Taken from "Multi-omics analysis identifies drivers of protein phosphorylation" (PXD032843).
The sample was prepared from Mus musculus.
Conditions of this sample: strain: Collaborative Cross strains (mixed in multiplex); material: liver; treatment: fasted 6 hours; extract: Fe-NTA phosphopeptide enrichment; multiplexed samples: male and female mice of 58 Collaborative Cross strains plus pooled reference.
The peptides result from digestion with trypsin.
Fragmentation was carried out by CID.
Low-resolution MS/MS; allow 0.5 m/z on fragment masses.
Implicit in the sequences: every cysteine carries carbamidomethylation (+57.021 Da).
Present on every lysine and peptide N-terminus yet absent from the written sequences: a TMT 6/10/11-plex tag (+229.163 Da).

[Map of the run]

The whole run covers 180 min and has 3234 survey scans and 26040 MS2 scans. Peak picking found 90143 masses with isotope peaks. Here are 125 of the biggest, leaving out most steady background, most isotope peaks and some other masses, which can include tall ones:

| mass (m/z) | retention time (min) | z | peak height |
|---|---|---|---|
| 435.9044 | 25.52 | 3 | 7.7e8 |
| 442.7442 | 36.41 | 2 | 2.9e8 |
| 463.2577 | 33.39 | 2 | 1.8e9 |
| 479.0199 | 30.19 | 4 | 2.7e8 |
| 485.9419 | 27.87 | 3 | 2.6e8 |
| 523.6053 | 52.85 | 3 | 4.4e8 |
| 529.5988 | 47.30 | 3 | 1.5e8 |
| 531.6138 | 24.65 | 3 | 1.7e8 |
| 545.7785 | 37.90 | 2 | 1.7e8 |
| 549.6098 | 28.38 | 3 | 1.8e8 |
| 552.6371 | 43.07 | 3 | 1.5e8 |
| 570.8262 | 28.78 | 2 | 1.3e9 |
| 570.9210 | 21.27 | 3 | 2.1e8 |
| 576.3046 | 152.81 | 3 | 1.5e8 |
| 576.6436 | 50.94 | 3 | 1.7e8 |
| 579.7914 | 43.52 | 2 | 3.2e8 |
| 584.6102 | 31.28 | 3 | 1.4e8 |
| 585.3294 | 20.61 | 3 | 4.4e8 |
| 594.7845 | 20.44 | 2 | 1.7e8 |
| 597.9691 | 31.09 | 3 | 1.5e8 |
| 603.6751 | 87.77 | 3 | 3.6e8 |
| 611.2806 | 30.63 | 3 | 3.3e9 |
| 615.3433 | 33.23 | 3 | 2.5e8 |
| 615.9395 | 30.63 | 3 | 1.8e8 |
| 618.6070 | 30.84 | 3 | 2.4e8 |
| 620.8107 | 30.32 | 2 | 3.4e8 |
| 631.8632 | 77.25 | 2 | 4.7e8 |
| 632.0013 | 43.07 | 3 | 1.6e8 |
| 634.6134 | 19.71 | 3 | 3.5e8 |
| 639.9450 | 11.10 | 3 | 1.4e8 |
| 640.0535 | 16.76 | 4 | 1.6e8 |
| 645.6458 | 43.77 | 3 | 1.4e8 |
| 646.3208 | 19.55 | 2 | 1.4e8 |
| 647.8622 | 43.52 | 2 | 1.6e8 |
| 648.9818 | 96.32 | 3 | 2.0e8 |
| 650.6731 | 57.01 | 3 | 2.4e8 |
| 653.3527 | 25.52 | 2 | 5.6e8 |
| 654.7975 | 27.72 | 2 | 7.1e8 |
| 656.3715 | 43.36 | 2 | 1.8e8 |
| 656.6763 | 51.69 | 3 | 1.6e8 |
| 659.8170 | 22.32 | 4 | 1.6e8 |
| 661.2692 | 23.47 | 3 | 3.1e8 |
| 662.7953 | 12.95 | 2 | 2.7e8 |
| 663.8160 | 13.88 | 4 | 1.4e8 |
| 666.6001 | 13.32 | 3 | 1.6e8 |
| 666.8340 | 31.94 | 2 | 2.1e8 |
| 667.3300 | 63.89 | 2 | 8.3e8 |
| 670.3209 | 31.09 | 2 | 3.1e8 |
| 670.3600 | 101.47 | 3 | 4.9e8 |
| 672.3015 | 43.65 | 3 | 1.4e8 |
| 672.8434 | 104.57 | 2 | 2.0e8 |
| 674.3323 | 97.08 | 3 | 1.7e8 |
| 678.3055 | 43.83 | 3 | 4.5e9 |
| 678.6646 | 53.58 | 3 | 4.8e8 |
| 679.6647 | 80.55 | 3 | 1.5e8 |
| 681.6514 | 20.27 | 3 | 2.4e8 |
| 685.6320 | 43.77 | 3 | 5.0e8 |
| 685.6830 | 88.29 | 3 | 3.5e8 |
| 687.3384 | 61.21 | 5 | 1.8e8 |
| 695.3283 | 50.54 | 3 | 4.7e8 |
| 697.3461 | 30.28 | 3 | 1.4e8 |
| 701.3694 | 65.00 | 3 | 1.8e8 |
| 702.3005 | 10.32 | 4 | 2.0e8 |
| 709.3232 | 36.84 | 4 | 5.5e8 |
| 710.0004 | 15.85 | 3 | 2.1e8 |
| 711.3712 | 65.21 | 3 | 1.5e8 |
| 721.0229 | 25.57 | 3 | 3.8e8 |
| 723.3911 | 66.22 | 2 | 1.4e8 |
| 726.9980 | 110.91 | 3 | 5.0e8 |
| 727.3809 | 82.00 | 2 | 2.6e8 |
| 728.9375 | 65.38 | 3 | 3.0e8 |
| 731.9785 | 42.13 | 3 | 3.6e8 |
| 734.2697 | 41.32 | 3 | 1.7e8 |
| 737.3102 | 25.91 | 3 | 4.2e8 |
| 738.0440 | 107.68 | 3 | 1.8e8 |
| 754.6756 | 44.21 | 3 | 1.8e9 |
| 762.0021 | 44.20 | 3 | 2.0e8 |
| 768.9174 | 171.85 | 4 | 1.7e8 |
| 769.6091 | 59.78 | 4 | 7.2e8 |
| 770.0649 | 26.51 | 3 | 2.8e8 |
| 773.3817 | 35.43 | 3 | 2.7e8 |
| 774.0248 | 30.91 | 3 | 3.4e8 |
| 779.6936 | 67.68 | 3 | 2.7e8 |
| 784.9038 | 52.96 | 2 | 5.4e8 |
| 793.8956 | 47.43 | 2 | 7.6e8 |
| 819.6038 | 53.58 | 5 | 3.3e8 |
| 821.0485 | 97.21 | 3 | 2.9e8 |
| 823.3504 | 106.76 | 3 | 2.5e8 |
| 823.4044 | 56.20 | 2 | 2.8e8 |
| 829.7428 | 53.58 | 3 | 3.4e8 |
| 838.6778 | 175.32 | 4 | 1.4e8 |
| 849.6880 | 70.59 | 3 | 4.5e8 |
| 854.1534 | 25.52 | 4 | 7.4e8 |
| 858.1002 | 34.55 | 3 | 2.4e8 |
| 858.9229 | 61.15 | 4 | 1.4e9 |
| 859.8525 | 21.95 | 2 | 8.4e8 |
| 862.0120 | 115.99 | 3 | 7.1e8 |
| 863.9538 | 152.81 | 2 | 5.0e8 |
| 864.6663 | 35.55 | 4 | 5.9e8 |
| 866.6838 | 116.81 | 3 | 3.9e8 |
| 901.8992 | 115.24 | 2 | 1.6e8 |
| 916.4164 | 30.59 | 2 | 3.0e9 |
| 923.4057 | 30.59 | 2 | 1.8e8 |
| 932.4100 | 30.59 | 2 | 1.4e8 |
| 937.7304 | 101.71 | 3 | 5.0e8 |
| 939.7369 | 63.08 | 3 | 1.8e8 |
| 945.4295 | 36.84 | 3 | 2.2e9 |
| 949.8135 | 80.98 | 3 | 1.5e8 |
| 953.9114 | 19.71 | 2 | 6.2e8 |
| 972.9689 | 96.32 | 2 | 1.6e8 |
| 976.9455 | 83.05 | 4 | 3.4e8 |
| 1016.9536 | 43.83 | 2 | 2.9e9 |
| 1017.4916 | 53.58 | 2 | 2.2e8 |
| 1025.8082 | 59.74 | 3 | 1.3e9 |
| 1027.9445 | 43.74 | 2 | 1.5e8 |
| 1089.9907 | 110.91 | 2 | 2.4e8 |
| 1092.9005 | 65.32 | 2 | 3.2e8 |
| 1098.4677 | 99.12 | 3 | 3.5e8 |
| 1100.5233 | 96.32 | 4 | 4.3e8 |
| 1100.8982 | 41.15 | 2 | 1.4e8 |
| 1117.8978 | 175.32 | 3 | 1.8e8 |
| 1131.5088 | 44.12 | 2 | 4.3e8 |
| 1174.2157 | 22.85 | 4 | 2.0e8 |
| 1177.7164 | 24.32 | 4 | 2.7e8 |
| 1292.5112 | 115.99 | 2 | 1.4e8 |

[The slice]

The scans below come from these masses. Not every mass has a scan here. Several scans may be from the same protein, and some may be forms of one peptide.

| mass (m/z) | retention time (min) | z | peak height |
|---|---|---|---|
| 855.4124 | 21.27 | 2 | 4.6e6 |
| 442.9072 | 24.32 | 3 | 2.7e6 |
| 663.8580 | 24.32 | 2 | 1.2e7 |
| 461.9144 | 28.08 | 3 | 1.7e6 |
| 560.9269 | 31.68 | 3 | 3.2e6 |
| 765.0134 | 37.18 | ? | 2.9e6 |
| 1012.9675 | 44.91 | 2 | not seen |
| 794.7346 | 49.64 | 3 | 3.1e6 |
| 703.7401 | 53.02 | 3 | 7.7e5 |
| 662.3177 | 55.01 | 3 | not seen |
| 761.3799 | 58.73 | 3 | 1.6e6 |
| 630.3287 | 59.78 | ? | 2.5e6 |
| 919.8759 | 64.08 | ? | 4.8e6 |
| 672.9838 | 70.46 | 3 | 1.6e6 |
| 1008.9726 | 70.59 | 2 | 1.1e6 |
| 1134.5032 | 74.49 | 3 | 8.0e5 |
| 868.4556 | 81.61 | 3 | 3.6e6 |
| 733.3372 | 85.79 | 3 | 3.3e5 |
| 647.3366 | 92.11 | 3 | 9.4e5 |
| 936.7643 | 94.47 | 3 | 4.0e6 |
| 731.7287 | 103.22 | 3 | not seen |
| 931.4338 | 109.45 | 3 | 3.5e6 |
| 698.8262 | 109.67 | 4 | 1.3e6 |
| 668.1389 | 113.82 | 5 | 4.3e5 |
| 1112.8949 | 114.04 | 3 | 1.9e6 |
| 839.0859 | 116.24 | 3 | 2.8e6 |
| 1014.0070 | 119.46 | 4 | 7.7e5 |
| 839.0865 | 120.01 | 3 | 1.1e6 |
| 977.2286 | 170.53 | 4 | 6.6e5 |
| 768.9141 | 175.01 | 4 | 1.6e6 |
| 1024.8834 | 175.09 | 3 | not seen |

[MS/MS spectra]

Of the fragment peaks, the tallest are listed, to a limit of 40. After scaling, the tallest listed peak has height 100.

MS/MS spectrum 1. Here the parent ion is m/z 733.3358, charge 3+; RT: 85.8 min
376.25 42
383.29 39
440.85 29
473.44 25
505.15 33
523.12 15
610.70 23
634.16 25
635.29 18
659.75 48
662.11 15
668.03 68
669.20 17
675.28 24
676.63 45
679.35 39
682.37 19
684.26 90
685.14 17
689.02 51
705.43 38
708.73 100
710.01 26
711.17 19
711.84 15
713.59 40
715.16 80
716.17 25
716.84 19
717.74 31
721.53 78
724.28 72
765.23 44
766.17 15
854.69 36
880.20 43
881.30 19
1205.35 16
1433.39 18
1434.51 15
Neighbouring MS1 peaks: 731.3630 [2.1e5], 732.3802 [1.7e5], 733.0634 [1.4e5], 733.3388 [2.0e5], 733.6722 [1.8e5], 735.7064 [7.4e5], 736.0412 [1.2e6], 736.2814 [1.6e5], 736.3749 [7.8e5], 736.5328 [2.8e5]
Ion assignments: y1 +K (376.25), y2 +E (505.15), y4 +PY (765.23), y4^2 (383.29), y5 +D (880.20), y5^2 (440.85), y9^2 (676.63), y12^2 +S[+79.9663]ST (854.69), b8 (1205.35), b9^2 +I (659.75), b10 +D (1433.39), b10^2 (717.74), b9-H3PO4^2 (610.70), b11-H3PO4^2 (716.84), y3 or b10-H3PO4^2 (668.03), y4 M+1 (766.17), y5 M+1 (881.30), b10 M+1 (1434.51)
Match: NFS[+79.9663]STEDDIDPYEK
Estimated confidence: 50%
Runners-up: NFSS[+79.9663]TEDDIDPYEK, probability 35%; NFSST[+79.9663]EDDIDPYEK, probability 15%
The doubt is over which residue is modified.
From: AT-rich interactive domain-containing protein 4A (Arid4a, F8VPQ2)

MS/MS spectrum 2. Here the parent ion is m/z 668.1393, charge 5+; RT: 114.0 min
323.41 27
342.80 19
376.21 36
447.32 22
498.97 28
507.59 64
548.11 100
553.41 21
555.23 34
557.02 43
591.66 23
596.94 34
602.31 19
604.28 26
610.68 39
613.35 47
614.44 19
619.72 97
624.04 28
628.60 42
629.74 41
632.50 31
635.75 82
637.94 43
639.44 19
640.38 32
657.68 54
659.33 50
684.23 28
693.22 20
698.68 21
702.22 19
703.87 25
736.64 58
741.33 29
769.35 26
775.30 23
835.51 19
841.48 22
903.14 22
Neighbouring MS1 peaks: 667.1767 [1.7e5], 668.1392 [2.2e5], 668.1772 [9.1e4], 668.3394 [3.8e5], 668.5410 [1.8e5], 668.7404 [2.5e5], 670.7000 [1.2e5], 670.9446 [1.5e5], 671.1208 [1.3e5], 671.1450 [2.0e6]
Ion assignments: y1 +K (376.21), y2 +A (447.32), y4^2 +PT (323.41), y5 +G (702.22), b15-H2O^2 (903.14)
Match: SAEPLANTVLAS[+79.9663]ETEEEGNAQALGPTAK
Estimated confidence: 30%
Runners-up: S[+79.9663]AEPLANTVLASETEEEGNAQALGPTAK, probability 20%; SAEPLANTVLASET[+79.9663]EEEGNAQALGPTAK, probability 15%; SAEPLANT[+79.9663]VLASETEEEGNAQALGPTAK, probability 15%
The doubt is over which residue is modified.
From: Treacle protein (Tcof1, O08784), if the peptide is right

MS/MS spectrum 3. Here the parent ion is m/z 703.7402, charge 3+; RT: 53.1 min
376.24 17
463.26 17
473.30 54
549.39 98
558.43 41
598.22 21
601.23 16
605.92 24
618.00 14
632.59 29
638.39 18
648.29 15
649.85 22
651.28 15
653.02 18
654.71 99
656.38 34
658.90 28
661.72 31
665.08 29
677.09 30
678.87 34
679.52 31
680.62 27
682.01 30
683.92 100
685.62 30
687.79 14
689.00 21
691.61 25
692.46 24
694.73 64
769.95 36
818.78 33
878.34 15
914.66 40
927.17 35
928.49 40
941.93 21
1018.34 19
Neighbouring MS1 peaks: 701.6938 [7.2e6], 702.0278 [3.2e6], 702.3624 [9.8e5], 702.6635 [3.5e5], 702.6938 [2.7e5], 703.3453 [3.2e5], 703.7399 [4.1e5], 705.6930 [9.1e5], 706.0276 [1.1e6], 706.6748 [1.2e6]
Ion assignments: y1 +K (376.24), y2 +P (473.30), y4 +GA (601.23), y7 +LEA (914.66), y11^2 (683.92), b6^2 (598.22), b7^2 +L (654.71), b4-H3PO4^2 (463.26), b6-H3PO4^2 (549.39), b7-H3PO4^2 (605.92), b11-H3PO4^2 (769.95), b12-H3PO4^2 or b11^2 (818.78)
Match: RKLS[+79.9663]GDLEAGAPK
Estimated confidence: 99%
From: Treacle protein (Tcof1, O08784)

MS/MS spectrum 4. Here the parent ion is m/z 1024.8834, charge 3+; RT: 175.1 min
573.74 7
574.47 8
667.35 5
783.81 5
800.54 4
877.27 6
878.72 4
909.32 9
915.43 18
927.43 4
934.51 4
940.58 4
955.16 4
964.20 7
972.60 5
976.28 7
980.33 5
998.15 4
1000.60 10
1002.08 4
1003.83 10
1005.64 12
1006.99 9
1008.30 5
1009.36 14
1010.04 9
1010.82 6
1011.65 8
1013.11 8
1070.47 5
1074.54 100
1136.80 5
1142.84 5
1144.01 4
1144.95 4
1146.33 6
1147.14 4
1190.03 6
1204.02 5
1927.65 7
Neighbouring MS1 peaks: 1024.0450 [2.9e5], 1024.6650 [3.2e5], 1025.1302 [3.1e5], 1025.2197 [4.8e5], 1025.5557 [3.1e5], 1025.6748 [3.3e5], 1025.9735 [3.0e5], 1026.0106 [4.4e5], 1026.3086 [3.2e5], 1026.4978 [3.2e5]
Ion assignments: y4 (667.35), y6 +PL (877.27), y9 +PGD (1146.33), y9^2 (573.74), b8 (980.33), y17-H3PO4^2 (998.15), b16-H3PO4^2 (915.43), b17-H2O^2 or b17-NH3^2 (1003.83)
Match: GIPLPTGDTS[+79.9663]PEPELLPGDPLPPPK
Estimated confidence: 55%
From: Eukaryotic translation initiation factor 3 subunit G (Eif3g, Q9Z1D1), if the peptide is right

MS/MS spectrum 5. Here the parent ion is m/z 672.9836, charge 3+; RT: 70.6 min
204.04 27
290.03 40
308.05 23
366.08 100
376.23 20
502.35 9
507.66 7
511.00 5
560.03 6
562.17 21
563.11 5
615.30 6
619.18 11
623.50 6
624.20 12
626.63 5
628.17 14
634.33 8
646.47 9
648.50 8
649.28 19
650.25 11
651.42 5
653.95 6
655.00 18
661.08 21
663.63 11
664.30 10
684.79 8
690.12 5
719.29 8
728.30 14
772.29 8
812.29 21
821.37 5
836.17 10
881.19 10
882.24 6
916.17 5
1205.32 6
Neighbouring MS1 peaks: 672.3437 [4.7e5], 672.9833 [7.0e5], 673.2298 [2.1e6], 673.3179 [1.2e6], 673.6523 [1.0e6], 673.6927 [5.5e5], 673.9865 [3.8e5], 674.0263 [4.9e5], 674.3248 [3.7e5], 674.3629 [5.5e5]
Ion assignments: y1 +K (376.23), y2 +W (562.17), y3 +S (649.28), y4 +Y (812.29), y6^2 +SD (507.66), b6 (916.17), b7^2 +S (502.35), b9 +SD (1205.32), b10^2 +Y (684.79), b11^2 +S (728.30), b12^2 +W (821.37), b12-H3PO4^2 (772.29), b11-H2O^2 or y10^2 (719.29)
Match: YSTS[+79.9663]PASSDYSWK
Estimated confidence: 40%
Runners-up: YSTSPAS[+79.9663]SDYSWK, probability 30%; YS[+79.9663]TSPASSDYSWK, probability 15%; YST[+79.9663]SPASSDYSWK, probability 5%
The doubt is over which residue is modified.
From: Tetratricopeptide repeat protein 14 (Ttc14, Q9CSP9)

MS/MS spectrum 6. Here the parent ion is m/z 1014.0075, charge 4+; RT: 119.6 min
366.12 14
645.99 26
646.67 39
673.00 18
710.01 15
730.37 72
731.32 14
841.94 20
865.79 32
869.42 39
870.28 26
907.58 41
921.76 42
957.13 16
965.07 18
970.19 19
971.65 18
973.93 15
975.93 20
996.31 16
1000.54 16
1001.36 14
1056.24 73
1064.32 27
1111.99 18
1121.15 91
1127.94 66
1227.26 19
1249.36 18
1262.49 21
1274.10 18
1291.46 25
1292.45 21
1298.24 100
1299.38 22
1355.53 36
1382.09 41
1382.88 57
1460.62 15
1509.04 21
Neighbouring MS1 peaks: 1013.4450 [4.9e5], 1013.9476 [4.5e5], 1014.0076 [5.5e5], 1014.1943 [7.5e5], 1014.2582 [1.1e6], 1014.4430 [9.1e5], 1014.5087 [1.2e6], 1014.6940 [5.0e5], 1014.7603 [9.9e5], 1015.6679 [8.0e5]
Ion assignments: y10 (1291.46), y10^2 (646.67), y12^2 +PA (730.37), y16^2 (907.58), b17^2 (1064.32), b17^3 (710.01), b21^2 (1262.49), b21^3 (841.94), b22^3 +A (865.79), b24^2 +PA (1382.09), b24^3 (921.76), b14^2 or b15-H3PO4^2 (869.42), b18-H2O^2 or b18-NH3^2 (1111.99), y10 M+1 (1292.45)
Match: SLHTAS[+79.9663]PSHGIQVLPEYLPADAPAPDQTDSSGQK
Estimated confidence: 40%
Runners-up: SLHTASPS[+79.9663]HGIQVLPEYLPADAPAPDQTDSSGQK, probability 10%
The doubt is over which residue is modified.
From: Membrane-associated guanylate kinase, WW and PDZ domain-containing protein 1 (Magi1, Q6RHR9), if the peptide is right

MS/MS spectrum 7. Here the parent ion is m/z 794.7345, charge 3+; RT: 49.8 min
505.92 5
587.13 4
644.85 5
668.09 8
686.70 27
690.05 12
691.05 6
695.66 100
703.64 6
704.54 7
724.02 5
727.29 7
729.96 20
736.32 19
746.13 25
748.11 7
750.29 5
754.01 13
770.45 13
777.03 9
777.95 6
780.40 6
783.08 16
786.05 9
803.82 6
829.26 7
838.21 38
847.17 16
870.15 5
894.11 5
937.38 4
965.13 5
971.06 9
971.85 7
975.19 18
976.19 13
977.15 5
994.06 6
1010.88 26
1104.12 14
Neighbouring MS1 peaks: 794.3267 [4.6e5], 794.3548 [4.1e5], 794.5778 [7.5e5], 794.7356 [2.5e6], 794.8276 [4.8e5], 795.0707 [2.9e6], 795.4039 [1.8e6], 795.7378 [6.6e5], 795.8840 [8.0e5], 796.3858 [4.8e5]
Ion assignments: y7 (690.05), y8 +S (777.03), y10 +PT (975.19), b1 +K (587.13), b12^2 (847.17), b15^2 +PTE (1010.88), b6-H3PO4^2 (505.92), b10-H3PO4^2 (703.64), a3 (727.29), b9-H2O^2 or b9-NH3^2 (695.66), b12-H2O^2 or b12-NH3^2 (838.21), y7 M+1 (691.05), y8 M+1 (777.95), y10 M+1 (976.19)
Match: KPASVS[+79.9663]PTTPTSPTEGEAS
Estimated confidence: 70%
Runners-up: KPAS[+79.9663]VSPTTPTSPTEGEAS, probability 10%; KPASVSPTT[+79.9663]PTSPTEGEAS, probability 5%
The doubt is over which residue is modified.
From: Cytoplasmic dynein 1 light intermediate chain 1 (Dync1li1, Q8R1Q8)

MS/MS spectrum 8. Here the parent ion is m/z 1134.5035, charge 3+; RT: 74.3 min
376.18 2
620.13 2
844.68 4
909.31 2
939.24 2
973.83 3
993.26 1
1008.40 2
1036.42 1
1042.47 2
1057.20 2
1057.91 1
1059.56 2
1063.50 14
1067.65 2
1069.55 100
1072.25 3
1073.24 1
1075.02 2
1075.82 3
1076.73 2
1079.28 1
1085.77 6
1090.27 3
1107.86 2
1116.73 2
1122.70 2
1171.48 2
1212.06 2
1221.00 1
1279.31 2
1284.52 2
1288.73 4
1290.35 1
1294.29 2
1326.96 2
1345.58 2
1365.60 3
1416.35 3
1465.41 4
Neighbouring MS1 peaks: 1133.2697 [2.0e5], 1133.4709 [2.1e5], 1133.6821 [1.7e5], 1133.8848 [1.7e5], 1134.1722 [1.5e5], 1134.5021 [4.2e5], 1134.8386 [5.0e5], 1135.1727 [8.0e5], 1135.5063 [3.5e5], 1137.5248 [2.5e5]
Ion assignments: b11^2 (844.68), b13^2 +EE (973.83), b14-H3PO4^2 (1008.40)
Match: SSLPITEDEKEEES[+79.9663]S[+79.9663]EEEDEDK
Estimated confidence: 70%
Runners-up: SSLPIT[+79.9663]EDEKEEESS[+79.9663]EEEDEDK, probability 5%
The doubt is over which residue is modified.
From: AT-rich interactive domain-containing protein 4A (Arid4a, F8VPQ2), if the peptide is right

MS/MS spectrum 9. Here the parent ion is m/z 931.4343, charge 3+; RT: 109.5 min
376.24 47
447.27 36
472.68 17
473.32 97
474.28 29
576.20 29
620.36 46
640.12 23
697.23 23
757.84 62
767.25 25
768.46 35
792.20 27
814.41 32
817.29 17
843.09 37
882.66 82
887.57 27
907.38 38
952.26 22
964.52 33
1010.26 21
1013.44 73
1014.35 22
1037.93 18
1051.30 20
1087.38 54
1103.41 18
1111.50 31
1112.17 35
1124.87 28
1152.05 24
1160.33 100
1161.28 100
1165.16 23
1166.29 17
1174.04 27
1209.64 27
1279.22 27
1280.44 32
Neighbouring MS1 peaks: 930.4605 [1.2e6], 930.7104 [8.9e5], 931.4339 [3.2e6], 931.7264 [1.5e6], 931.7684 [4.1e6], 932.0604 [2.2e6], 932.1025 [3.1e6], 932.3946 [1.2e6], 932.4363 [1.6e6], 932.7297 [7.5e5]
Ion assignments: y1 +K (376.24), y2 +P (473.32), y3 +F (620.36), y4 +F (767.25), y5 +D (882.66), y10^2 (757.84), y11^2 +N (814.41), b15^2 (1013.44), b16^2 +F (1087.38), y17-H3PO4^2 (1161.28), b11-H3PO4^2 (697.23), b13-H3PO4^2 (843.09), b14-H3PO4^2 (907.38), b15-H3PO4^2 (964.52), b16-H3PO4^2 (1037.93), b17-H3PO4^2 (1111.50), b10-H3PO4^2 or b9^2 (640.12), b17^2 or b18-H3PO4^2 (1160.33), y2 M+1 (474.28)
Match: GSHQMS[+79.9663]LDNPDYQQDFFPK
Estimated confidence: 80%
Runners-up: GS[+79.9663]HQMSLDNPDYQQDFFPK, probability 20%
The doubt is over which residue is modified.
From: Epidermal growth factor receptor (Egfr, Q01279)

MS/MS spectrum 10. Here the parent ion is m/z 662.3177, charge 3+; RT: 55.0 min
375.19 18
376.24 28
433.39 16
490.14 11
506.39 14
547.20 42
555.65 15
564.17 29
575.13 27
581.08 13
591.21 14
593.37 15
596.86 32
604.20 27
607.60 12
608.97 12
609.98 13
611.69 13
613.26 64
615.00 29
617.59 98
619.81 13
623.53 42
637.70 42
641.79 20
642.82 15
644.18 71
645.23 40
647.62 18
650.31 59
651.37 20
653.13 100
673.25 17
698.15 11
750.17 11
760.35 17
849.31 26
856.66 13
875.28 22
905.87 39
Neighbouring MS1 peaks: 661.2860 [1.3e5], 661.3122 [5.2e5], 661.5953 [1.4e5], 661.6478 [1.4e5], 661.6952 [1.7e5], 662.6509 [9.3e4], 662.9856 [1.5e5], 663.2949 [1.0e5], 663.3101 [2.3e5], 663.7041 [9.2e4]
Ion assignments: y6 (673.25), y7 +S (760.35), y8 +D (875.28), b3 +CQG (575.13), b8^2 (555.65), b9^2 +D (613.26), b14^2 (849.31), b15^2 +I (905.87), b4-H3PO4 (644.18), b9-H3PO4^2 (564.17), b10-H3PO4^2 (607.60), a2 (490.14), a3 (547.20)
Match: CQGS[+79.9663]PTGLDSGTQVIR
Estimated confidence: 70%
Runners-up: CQGSPT[+79.9663]GLDSGTQVIR, probability 20%
The doubt is over which residue is modified.
From: Rho GTPase-activating protein 6 (Arhgap6, O54834)

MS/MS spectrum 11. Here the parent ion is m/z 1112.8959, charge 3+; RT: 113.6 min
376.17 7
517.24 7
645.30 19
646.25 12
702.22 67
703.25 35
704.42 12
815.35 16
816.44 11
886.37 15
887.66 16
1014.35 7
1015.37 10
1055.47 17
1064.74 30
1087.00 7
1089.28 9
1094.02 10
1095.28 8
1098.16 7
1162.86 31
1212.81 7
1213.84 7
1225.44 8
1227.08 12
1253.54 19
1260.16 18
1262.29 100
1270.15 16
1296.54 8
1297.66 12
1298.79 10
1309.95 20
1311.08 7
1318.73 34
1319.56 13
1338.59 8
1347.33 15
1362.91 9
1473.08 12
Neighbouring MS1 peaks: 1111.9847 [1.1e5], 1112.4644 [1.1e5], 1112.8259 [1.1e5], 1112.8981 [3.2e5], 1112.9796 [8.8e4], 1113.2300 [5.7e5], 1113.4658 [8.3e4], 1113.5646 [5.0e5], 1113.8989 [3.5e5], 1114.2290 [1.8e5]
Ion assignments: y1 +K (376.17), y4 +PTA (645.30), y5 +G (702.22), y6 +L (815.35), y7 +A (886.37), y8 +Q (1014.35), y20^2 (1162.86), y22^2 +NT (1270.15), b3 +SAE (517.24), b10 (1225.44), b11 +A (1296.54), b24-H3PO4^2 (1297.66), y5 M+1 (703.25)
Match: SAEPLANTVLAS[+79.9663]ETEEEGNAQALGPTAK
Estimated confidence: 60%
Runners-up: SAEPLANTVLASET[+79.9663]EEEGNAQALGPTAK, probability 25%
The doubt is over which residue is modified.
From: Treacle protein (Tcof1, O08784)

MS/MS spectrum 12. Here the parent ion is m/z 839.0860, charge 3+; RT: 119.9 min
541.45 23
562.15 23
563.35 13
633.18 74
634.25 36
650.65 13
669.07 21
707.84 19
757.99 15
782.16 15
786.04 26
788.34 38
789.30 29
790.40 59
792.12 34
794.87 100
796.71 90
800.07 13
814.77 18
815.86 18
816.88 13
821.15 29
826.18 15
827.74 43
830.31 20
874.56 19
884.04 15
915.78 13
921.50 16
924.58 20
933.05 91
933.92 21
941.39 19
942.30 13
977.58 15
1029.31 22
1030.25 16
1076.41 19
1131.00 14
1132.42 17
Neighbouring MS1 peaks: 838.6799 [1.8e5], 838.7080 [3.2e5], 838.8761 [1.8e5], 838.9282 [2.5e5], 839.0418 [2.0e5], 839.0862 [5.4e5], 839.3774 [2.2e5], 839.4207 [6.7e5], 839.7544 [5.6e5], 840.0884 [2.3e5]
Ion assignments: y4 (562.15), y5 +A (633.18), b7 (941.39), b17^2 (977.58), b16-H2O^2 (933.05), y5 M+1 (634.25), b7 M+1 (942.30)
Match: TPLLSSLSATSNNS[+79.9663]TVACINR
Estimated confidence: 40%
Runners-up: TPLLSSLSATSNNST[+79.9663]VACINR, probability 15%; TPLLSSLSATS[+79.9663]NNSTVACINR, probability 10%; TPLLSSLS[+79.9663]ATSNNSTVACINR, probability 5%
The doubt is over which residue is modified.
From: Epidermal growth factor receptor (Egfr, Q01279), if the peptide is right

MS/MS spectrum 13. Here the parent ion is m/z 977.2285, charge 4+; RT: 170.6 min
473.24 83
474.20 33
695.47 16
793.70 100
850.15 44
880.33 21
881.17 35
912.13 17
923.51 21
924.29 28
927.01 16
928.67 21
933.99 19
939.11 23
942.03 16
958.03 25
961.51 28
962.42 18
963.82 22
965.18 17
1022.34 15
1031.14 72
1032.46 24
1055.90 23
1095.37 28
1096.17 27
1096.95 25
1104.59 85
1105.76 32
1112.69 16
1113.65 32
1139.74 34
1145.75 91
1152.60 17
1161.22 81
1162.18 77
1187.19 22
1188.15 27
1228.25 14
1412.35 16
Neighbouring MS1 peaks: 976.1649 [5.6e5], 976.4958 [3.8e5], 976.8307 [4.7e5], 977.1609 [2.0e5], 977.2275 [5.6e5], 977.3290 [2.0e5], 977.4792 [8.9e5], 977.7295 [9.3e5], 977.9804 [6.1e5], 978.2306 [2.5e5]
Ion assignments: y2 +PK (473.24), y10^2 (695.47), y12^2 +PV (793.70), y13^2 +L (850.15), y14^2 +F (923.51), b14^2 (880.33), b17^2 +DDA (1031.14), b18^2 +F (1104.59), b19^2 +L (1161.22), b18-H2O^2 (1095.37), y2 M+1 (474.20)
Match: Y[+79.9663]SSDPTGAVTEDNIDDAFLPVPEYVNQSVPK
Estimated confidence: 20%
Runners-up: YSS[+79.9663]DPTGAVTEDNIDDAFLPVPEYVNQSVPK, probability 15%; YS[+79.9663]SDPTGAVTEDNIDDAFLPVPEYVNQSVPK, probability 15%; YSSDPT[+79.9663]GAVTEDNIDDAFLPVPEYVNQSVPK, probability 5%
The doubt is over which residue is modified.
From: Epidermal growth factor receptor (Egfr, Q01279), if the peptide is right

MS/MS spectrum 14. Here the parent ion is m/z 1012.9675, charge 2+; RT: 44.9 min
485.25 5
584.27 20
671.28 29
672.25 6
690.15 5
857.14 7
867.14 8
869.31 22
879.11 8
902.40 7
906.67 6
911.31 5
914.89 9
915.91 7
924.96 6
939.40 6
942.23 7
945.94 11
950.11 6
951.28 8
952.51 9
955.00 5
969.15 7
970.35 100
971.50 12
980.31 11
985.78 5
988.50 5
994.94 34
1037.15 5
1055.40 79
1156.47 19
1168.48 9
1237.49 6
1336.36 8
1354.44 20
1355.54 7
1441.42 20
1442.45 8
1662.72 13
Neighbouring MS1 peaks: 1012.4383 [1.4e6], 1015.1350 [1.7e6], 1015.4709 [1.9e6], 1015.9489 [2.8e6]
Ion assignments: y7 (690.15), y8 +S[+79.9663] (857.14), y10 +PT (1055.40), y11 +T (1156.47), y13 +PT (1354.44), y14 +S (1441.42), b3 +PAS (485.25), b4 +V (584.27), b5 +S (671.28), b7 +PT (869.31), b8 +T (970.35), b10 +PT (1168.48), b14 (1662.72), y10-H2O (1037.15), y13-H2O (1336.36), b8-H2O (952.51), b11-H3PO4 (1237.49), b8 M+1 (971.50), y13 M+1 (1355.54)
Match: PASVSPTTPTS[+79.9663]PTEGEAS
Estimated confidence: 80%
Runners-up: PASVSPTTPTSPT[+79.9663]EGEAS, probability 5%
The doubt is over which residue is modified.
From: Cytoplasmic dynein 1 light intermediate chain 1 (Dync1li1, Q8R1Q8)

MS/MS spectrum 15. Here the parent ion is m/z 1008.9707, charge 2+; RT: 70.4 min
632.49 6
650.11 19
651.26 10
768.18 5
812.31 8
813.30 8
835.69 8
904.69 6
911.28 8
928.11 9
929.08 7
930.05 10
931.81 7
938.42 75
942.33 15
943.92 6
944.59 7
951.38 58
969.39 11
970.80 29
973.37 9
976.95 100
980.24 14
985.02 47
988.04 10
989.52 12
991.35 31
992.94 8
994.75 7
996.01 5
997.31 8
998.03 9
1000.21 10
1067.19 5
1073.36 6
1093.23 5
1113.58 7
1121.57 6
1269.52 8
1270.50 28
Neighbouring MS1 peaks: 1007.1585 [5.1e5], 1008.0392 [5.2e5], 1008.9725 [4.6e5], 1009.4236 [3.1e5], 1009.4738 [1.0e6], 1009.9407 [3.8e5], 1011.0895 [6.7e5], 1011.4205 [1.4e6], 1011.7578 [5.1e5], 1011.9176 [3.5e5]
Ion assignments: y4 (812.31), y9 (1269.52), y3-NH3 (632.49), b10-H3PO4 (1270.50), precursor-H2O^2 (1000.21)
Match: YSTS[+79.9663]PASSDYSWK
Estimated confidence: 50%
Runners-up: YS[+79.9663]TSPASSDYSWK, probability 10%; YSTSPASS[+79.9663]DYSWK, probability 10%; YSTSPAS[+79.9663]SDYSWK, probability 10%
The doubt is over which residue is modified.
From: Tetratricopeptide repeat protein 14 (Ttc14, Q9CSP9), if the peptide is right

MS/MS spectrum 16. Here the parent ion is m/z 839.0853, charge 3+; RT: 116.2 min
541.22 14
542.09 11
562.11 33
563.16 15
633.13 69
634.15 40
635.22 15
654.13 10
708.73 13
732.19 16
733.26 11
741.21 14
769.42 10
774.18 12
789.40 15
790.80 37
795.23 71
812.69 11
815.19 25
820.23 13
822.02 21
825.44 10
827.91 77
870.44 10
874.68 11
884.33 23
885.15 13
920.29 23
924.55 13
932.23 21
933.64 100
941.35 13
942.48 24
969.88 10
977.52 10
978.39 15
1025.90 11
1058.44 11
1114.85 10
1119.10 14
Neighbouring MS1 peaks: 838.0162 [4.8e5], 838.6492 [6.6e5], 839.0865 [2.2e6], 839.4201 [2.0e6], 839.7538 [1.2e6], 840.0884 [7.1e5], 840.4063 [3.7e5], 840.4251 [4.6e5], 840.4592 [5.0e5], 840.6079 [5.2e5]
Ion assignments: y4 (562.11), y5 +A (633.13), y6 +V (732.19), y8 +ST (920.29), y12^2 (708.73), b3 +TPL (541.22), b7 (941.35), b17^2 (977.52), y15-H3PO4^2 (795.23), b13-H2O^2 (789.40), b12^2 or b5 (741.21), y4 M+1 (563.16)
Match: TPLLSSLSATS[+79.9663]NNSTVACINR
Estimated confidence: 35%
Runners-up: TPLLSSLSAT[+79.9663]SNNSTVACINR, probability 15%; TPLLSSLS[+79.9663]ATSNNSTVACINR, probability 15%; TPLLSSLSATSNNS[+79.9663]TVACINR, probability 10%
The doubt is over which residue is modified.
From: Epidermal growth factor receptor (Egfr, Q01279), if the peptide is right

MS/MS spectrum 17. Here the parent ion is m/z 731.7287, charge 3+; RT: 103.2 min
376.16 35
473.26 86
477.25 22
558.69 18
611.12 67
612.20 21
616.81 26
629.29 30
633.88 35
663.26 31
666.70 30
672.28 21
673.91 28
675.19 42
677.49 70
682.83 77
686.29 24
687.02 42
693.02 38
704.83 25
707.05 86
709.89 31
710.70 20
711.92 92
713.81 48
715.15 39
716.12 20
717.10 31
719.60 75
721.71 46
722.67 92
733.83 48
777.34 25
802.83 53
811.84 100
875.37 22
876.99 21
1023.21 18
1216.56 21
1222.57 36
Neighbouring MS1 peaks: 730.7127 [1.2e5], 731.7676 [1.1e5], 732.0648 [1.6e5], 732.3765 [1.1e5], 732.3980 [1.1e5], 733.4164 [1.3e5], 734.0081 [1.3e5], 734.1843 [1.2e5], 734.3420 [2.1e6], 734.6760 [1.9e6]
Ion assignments: y1 +K (376.16), y2 +P (473.26), b9 (1216.56), b10^2 +H (677.49), b11^2 +L (733.83), b12^2 +S (777.34), y4-H3PO4 (629.29), y11-H3PO4^2 (707.05), y13-H2O^2 (875.37), y8-H2O^2 or y8-NH3^2 (558.69)
Match: VPEQYTLVGHLSS[+79.9663]PK
Estimated confidence: 95%
From: Rho GTPase-activating protein 6 (Arhgap6, O54834)

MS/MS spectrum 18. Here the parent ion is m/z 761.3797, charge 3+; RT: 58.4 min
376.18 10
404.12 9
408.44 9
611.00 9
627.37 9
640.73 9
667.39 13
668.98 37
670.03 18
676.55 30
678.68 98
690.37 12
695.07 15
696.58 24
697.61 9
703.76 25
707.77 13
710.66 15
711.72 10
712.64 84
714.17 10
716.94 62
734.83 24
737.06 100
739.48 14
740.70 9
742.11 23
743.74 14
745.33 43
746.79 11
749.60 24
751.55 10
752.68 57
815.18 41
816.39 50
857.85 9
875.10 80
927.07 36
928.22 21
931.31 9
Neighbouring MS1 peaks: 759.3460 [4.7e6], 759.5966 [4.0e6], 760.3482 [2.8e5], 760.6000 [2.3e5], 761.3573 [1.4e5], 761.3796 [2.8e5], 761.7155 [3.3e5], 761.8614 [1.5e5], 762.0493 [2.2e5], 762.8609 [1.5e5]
Ion assignments: y3 +TQR (404.12), y7 (815.18), y12^2 (678.68), y13^2 +A (714.17), b7 (927.07), b10^2 +PTQ (627.37)
Match: STSSS[+79.9663]PAPTQTLPNSITQR
Estimated confidence: 50%
Runners-up: STSS[+79.9663]SPAPTQTLPNSITQR, probability 15%; STS[+79.9663]SSPAPTQTLPNSITQR, probability 10%; ST[+79.9663]SSSPAPTQTLPNSITQR, probability 5%
The doubt is over which residue is modified.
From: Treacle protein (Tcof1, O08784), if the peptide is right

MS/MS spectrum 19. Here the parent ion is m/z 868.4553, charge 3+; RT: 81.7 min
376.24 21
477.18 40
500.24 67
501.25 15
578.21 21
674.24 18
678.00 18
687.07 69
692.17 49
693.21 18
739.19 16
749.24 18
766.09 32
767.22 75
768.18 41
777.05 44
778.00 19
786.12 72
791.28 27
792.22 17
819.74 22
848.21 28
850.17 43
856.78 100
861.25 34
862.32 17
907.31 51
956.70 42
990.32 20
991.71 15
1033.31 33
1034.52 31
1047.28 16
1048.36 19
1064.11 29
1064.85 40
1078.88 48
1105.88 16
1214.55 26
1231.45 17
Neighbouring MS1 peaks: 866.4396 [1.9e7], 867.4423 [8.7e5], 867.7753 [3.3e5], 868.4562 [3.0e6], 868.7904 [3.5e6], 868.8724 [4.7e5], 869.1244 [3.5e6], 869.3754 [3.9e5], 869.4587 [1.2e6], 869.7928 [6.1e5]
Ion assignments: y1 +K (376.24), y2 +T (477.18), y3 +T (578.21), y4 +N (692.17), y5 +V (791.28), y7 +QA (990.32), y11^2 (687.07), y13^2 +PT (786.12), b5 (766.09), b8 +VPA (1033.31), b10 +PT (1231.45), b17^2 (956.70), b19^2 +NT (1064.11), y4-H2O (674.24), b6-H3PO4 (767.22), b6-NH3 (848.21), b16^2 or b17-H3PO4^2 (907.31), b20-H2O^2 or b20-NH3^2 (1105.88), y4 M+1 (693.21), b6-H3PO4 M+1 (768.18), y5 M+1 (792.22)
Match: NSS[+79.9663]PAVPAPTPEGVQAVNTTK
Estimated confidence: 75%
Runners-up: NS[+79.9663]SPAVPAPTPEGVQAVNTTK, probability 25%
The doubt is over which residue is modified.
From: Treacle protein (Tcof1, O08784)

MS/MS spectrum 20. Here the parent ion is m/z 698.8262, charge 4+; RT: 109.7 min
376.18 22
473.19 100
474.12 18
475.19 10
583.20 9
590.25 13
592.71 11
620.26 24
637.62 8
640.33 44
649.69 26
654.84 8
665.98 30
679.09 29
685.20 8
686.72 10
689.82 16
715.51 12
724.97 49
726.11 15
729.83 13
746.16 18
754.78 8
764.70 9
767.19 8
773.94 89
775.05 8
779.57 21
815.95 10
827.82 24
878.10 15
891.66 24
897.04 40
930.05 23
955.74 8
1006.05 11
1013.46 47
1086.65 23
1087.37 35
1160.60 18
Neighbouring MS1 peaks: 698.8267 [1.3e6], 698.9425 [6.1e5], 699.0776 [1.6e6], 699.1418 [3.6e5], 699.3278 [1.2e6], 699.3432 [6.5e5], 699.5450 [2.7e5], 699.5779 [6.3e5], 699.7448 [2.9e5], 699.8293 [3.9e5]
Ion assignments: y1 +K (376.18), y2 +P (473.19), y3 +F (620.26), y4 +F (767.19), b8^2 (583.20), b9^2 +N (640.33), b11^2 +PD (746.16), b12^2 +Y (827.82), b13^2 +Q (891.66), b14^2 +Q (955.74), b15^2 +D (1013.46), b16^2 +F (1087.37), b17^2 +F (1160.60), y2 M+1 (474.12)
Match: GSHQMS[+79.9663]LDNPDYQQDFFPK
Estimated confidence: 75%
Runners-up: GS[+79.9663]HQMSLDNPDYQQDFFPK, probability 25%
The doubt is over which residue is modified.
From: Epidermal growth factor receptor (Egfr, Q01279)

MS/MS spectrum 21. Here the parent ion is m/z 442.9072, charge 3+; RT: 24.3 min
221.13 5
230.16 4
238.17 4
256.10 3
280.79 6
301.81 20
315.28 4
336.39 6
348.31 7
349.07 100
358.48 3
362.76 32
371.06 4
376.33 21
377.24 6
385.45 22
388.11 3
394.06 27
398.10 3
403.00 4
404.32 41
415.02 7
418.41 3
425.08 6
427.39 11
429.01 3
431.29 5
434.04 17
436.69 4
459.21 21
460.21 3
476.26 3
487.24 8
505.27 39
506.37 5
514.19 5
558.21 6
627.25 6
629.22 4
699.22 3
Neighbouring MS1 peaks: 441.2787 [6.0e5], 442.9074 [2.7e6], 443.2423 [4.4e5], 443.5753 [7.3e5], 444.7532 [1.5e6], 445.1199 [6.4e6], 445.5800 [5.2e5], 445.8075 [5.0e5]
Ion assignments: y1 +K (376.33), y2 +E (505.27), y3^2 +P (301.81), y4^2 +S[+79.9663] (385.45), b2 +AS (388.11), b3 +A (459.21), b4 +V (558.21), y2-H2O (487.24), b5-H3PO4 (627.25), b6-H3PO4^2 (362.76), b7-H3PO4^2 (427.39), a3 (431.29), y1 M+1 (377.24), b3 M+1 (460.21), y2 M+1 (506.37)
Match: ASAVS[+79.9663]PEK
Estimated confidence: 99%
From: Treacle protein (Tcof1, O08784)

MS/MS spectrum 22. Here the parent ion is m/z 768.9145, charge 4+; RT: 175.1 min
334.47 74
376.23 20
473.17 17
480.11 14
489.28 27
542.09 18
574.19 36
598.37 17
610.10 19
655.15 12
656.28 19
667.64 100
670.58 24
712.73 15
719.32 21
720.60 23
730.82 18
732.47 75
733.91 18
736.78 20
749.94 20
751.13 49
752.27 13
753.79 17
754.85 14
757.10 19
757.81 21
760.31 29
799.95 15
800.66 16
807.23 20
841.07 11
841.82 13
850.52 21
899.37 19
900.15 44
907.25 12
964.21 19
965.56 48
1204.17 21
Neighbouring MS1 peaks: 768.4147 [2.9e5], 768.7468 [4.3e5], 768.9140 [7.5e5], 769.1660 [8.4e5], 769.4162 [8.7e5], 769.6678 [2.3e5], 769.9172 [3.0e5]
Ion assignments: y1 +K (376.23), y2 +P (473.17), y4 +PP (667.64), y4^2 (334.47), y9^2 (574.19), y12^2 +ELL (751.13), y13^2 +P (799.95), b16^2 (964.21), b14-H2O^2 (841.82)
Match: GIPLPTGDTS[+79.9663]PEPELLPGDPLPPPK
Estimated confidence: 70%
Runners-up: GIPLPT[+79.9663]GDTSPEPELLPGDPLPPPK, probability 10%; GIPLPTGDT[+79.9663]SPEPELLPGDPLPPPK, probability 10%
The doubt is over which residue is modified.
From: Eukaryotic translation initiation factor 3 subunit G (Eif3g, Q9Z1D1)

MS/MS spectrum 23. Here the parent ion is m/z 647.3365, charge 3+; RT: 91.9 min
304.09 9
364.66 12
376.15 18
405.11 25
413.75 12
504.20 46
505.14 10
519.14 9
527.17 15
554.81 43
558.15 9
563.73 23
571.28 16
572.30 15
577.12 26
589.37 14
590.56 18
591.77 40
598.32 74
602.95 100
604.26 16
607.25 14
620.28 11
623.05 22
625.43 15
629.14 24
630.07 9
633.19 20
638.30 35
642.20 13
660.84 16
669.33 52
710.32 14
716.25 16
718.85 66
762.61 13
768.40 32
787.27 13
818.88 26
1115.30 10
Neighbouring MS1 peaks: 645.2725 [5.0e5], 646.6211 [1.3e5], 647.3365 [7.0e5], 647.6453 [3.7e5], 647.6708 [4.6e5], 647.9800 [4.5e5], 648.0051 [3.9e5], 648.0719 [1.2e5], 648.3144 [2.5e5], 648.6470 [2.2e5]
Ion assignments: y2 +ER (304.09), y3 +T (405.11), y4 +V (504.20), y6 +LV (716.25), y7 +A (787.27), b3 +EVL (571.28), b4 +A (642.20), b8^2 (577.12), b10^2 +AL (669.33), b11^2 +V (718.85), b12^2 +V (768.40), b13^2 +T (818.88), b9-H3PO4^2 (563.73), b10-H3PO4^2 (620.28), y4 M+1 (505.14)
Match: EVLASS[+79.9663]QEALVVTER
Estimated confidence: 55%
Runners-up: EVLAS[+79.9663]SQEALVVTER, probability 45%
The doubt is over which residue is modified.
From: Gremlin-2 (Grem2, O88273)

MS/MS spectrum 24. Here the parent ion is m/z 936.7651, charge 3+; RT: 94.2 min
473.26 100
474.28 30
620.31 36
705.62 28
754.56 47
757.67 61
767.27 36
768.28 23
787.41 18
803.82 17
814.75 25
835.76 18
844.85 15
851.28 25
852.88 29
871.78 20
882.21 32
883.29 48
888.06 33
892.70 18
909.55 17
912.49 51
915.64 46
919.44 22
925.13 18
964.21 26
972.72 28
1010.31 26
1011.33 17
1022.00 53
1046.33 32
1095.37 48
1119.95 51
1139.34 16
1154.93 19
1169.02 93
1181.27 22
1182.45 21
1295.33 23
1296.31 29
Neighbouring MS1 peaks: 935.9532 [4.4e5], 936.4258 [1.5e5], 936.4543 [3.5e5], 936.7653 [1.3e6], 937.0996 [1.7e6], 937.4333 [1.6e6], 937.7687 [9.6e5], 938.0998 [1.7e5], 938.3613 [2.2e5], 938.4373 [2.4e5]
Ion assignments: y2 +PK (473.26), y3 +F (620.31), y4 +F (767.27), y5 +D (882.21), y6 +Q (1010.31), y10^2 (757.67), y11^2 +N (814.75), y12^2 +D (871.78), b8 (1181.27), b9 +N (1295.33), b11^2 +PD (754.56), b12^2 +Y (835.76), b14^2 +QQ (964.21), b16^2 +DF (1095.37), y13-H2O^2 (919.44), b11-H3PO4^2 (705.62), b15-H3PO4^2 (972.72), b16-H3PO4^2 (1046.33), a6 (925.13), y2 M+1 (474.28), y4 M+1 (768.28), y6 M+1 (1011.33), b8 M+1 (1182.45)
Match: GSHQM[+15.9949]S[+79.9663]LDNPDYQQDFFPK
Estimated confidence: 50%
Runners-up: GS[+79.9663]HQM[+15.9949]SLDNPDYQQDFFPK, probability 50%
The doubt is over which residue is modified.
From: Epidermal growth factor receptor (Egfr, Q01279)

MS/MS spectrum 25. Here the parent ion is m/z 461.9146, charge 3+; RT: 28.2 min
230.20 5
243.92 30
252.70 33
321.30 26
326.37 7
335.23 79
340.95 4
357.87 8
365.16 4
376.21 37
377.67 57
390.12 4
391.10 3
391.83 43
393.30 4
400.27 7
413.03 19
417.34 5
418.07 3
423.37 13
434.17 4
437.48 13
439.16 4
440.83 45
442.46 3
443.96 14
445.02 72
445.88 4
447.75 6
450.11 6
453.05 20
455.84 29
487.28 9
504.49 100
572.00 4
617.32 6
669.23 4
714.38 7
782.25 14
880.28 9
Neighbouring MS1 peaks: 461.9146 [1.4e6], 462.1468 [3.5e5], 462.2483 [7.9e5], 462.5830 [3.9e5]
Ion assignments: y1 +K (376.21), y2^2 +Q (252.70), y3 +I (617.32), y4 +P (714.38), y4^2 (357.87), b6 (880.28), b6^2 (440.83), y2-NH3 (487.28), b5-H3PO4 (669.23), b5-H3PO4^2 (335.23), b6-H3PO4 (782.25), b6-H3PO4^2 (391.83), b7^2 or y2 (504.49)
Match: DSAS[+79.9663]PIQK
Estimated confidence: 55%
Runners-up: DS[+79.9663]ASPIQK, probability 40%
The doubt is over which residue is modified.
From: Treacle protein (Tcof1, O08784)

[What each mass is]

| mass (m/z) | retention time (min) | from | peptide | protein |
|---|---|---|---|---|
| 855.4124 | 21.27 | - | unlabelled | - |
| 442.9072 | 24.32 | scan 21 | ASAVS[+79.9663]PEK | Tcof1 |
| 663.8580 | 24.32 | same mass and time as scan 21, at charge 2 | ASAVS[+79.9663]PEK | Tcof1 |
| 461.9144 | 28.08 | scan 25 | DSAS[+79.9663]PIQK (site uncertain) | Tcof1 |
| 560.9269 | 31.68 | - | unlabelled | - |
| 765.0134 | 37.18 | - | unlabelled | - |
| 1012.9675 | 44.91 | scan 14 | PASVSPTTPTS[+79.9663]PTEGEAS (site uncertain) | Dync1li1 |
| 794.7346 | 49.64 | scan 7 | KPASVS[+79.9663]PTTPTSPTEGEAS (site uncertain) | Dync1li1 |
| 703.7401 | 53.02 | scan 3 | RKLS[+79.9663]GDLEAGAPK | Tcof1 |
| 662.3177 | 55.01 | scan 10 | CQGS[+79.9663]PTGLDSGTQVIR (site uncertain) | Arhgap6 |
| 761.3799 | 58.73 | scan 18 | STSSS[+79.9663]PAPTQTLPNSITQR (uncertain) | Tcof1, if the peptide is right |
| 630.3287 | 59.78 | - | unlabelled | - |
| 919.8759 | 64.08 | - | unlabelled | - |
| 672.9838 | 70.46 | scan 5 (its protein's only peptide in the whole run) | YSTS[+79.9663]PASSDYSWK (site uncertain) | Ttc14 (rests on one peptide) |
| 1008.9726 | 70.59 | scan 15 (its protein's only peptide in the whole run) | YSTS[+79.9663]PASSDYSWK (uncertain) | Ttc14, if the peptide is right (rests on one peptide) |
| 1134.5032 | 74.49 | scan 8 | SSLPITEDEKEEES[+79.9663]S[+79.9663]EEEDEDK (uncertain) | Arid4a, if the peptide is right |
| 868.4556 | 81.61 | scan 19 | NSS[+79.9663]PAVPAPTPEGVQAVNTTK (site uncertain) | Tcof1 |
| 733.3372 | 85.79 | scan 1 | NFS[+79.9663]STEDDIDPYEK (site uncertain) | Arid4a |
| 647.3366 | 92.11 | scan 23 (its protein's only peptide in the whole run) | EVLASS[+79.9663]QEALVVTER (site uncertain) | Grem2 (rests on one peptide) |
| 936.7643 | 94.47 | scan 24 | GSHQM[+15.9949]S[+79.9663]LDNPDYQQDFFPK (site uncertain) | Egfr |
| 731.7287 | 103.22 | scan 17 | VPEQYTLVGHLSS[+79.9663]PK | Arhgap6 |
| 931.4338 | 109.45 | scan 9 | GSHQMS[+79.9663]LDNPDYQQDFFPK (site uncertain) | Egfr |
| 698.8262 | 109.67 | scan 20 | GSHQMS[+79.9663]LDNPDYQQDFFPK (site uncertain) | Egfr |
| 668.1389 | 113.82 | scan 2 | SAEPLANTVLAS[+79.9663]ETEEEGNAQALGPTAK (only a guess) | Tcof1, if the peptide is right |
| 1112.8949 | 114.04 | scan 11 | SAEPLANTVLAS[+79.9663]ETEEEGNAQALGPTAK (site uncertain) | Tcof1 |
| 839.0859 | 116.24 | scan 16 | TPLLSSLSATS[+79.9663]NNSTVACINR (only a guess) | Egfr, if the peptide is right |
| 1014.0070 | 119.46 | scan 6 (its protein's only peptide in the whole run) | SLHTAS[+79.9663]PSHGIQVLPEYLPADAPAPDQTDSSGQK (only a guess) | Magi1, if the peptide is right (rests on one peptide) |
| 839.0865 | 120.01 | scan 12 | TPLLSSLSATSNNS[+79.9663]TVACINR (only a guess) | Egfr, if the peptide is right |
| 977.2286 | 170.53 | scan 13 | Y[+79.9663]SSDPTGAVTEDNIDDAFLPVPEYVNQSVPK (only a guess) | Egfr, if the peptide is right |
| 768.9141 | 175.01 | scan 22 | GIPLPTGDTS[+79.9663]PEPELLPGDPLPPPK (site uncertain) | Eif3g |
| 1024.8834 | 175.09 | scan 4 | GIPLPTGDTS[+79.9663]PEPELLPGDPLPPPK (uncertain) | Eif3g, if the peptide is right |

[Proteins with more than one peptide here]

- Scans 3, 11, 19, 21 and 25: 5 peptides of Treacle protein (Tcof1, O08784). These scans cover residues 158-185, 851-871, 1188-1200, 1212-1219 and 1300-1307 of its 1320 residues. Scans 2 and 18 may belong here too.
- Scans 7 and 14: 2 peptides of Cytoplasmic dynein 1 light intermediate chain 1 (Dync1li1, Q8R1Q8). These scans cover residues 505-523 of its 523 residues.
- Scans 10 and 17: 2 peptides of Rho GTPase-activating protein 6 (Arhgap6, O54834). These scans cover residues 701-715 and 787-802 of its 987 residues.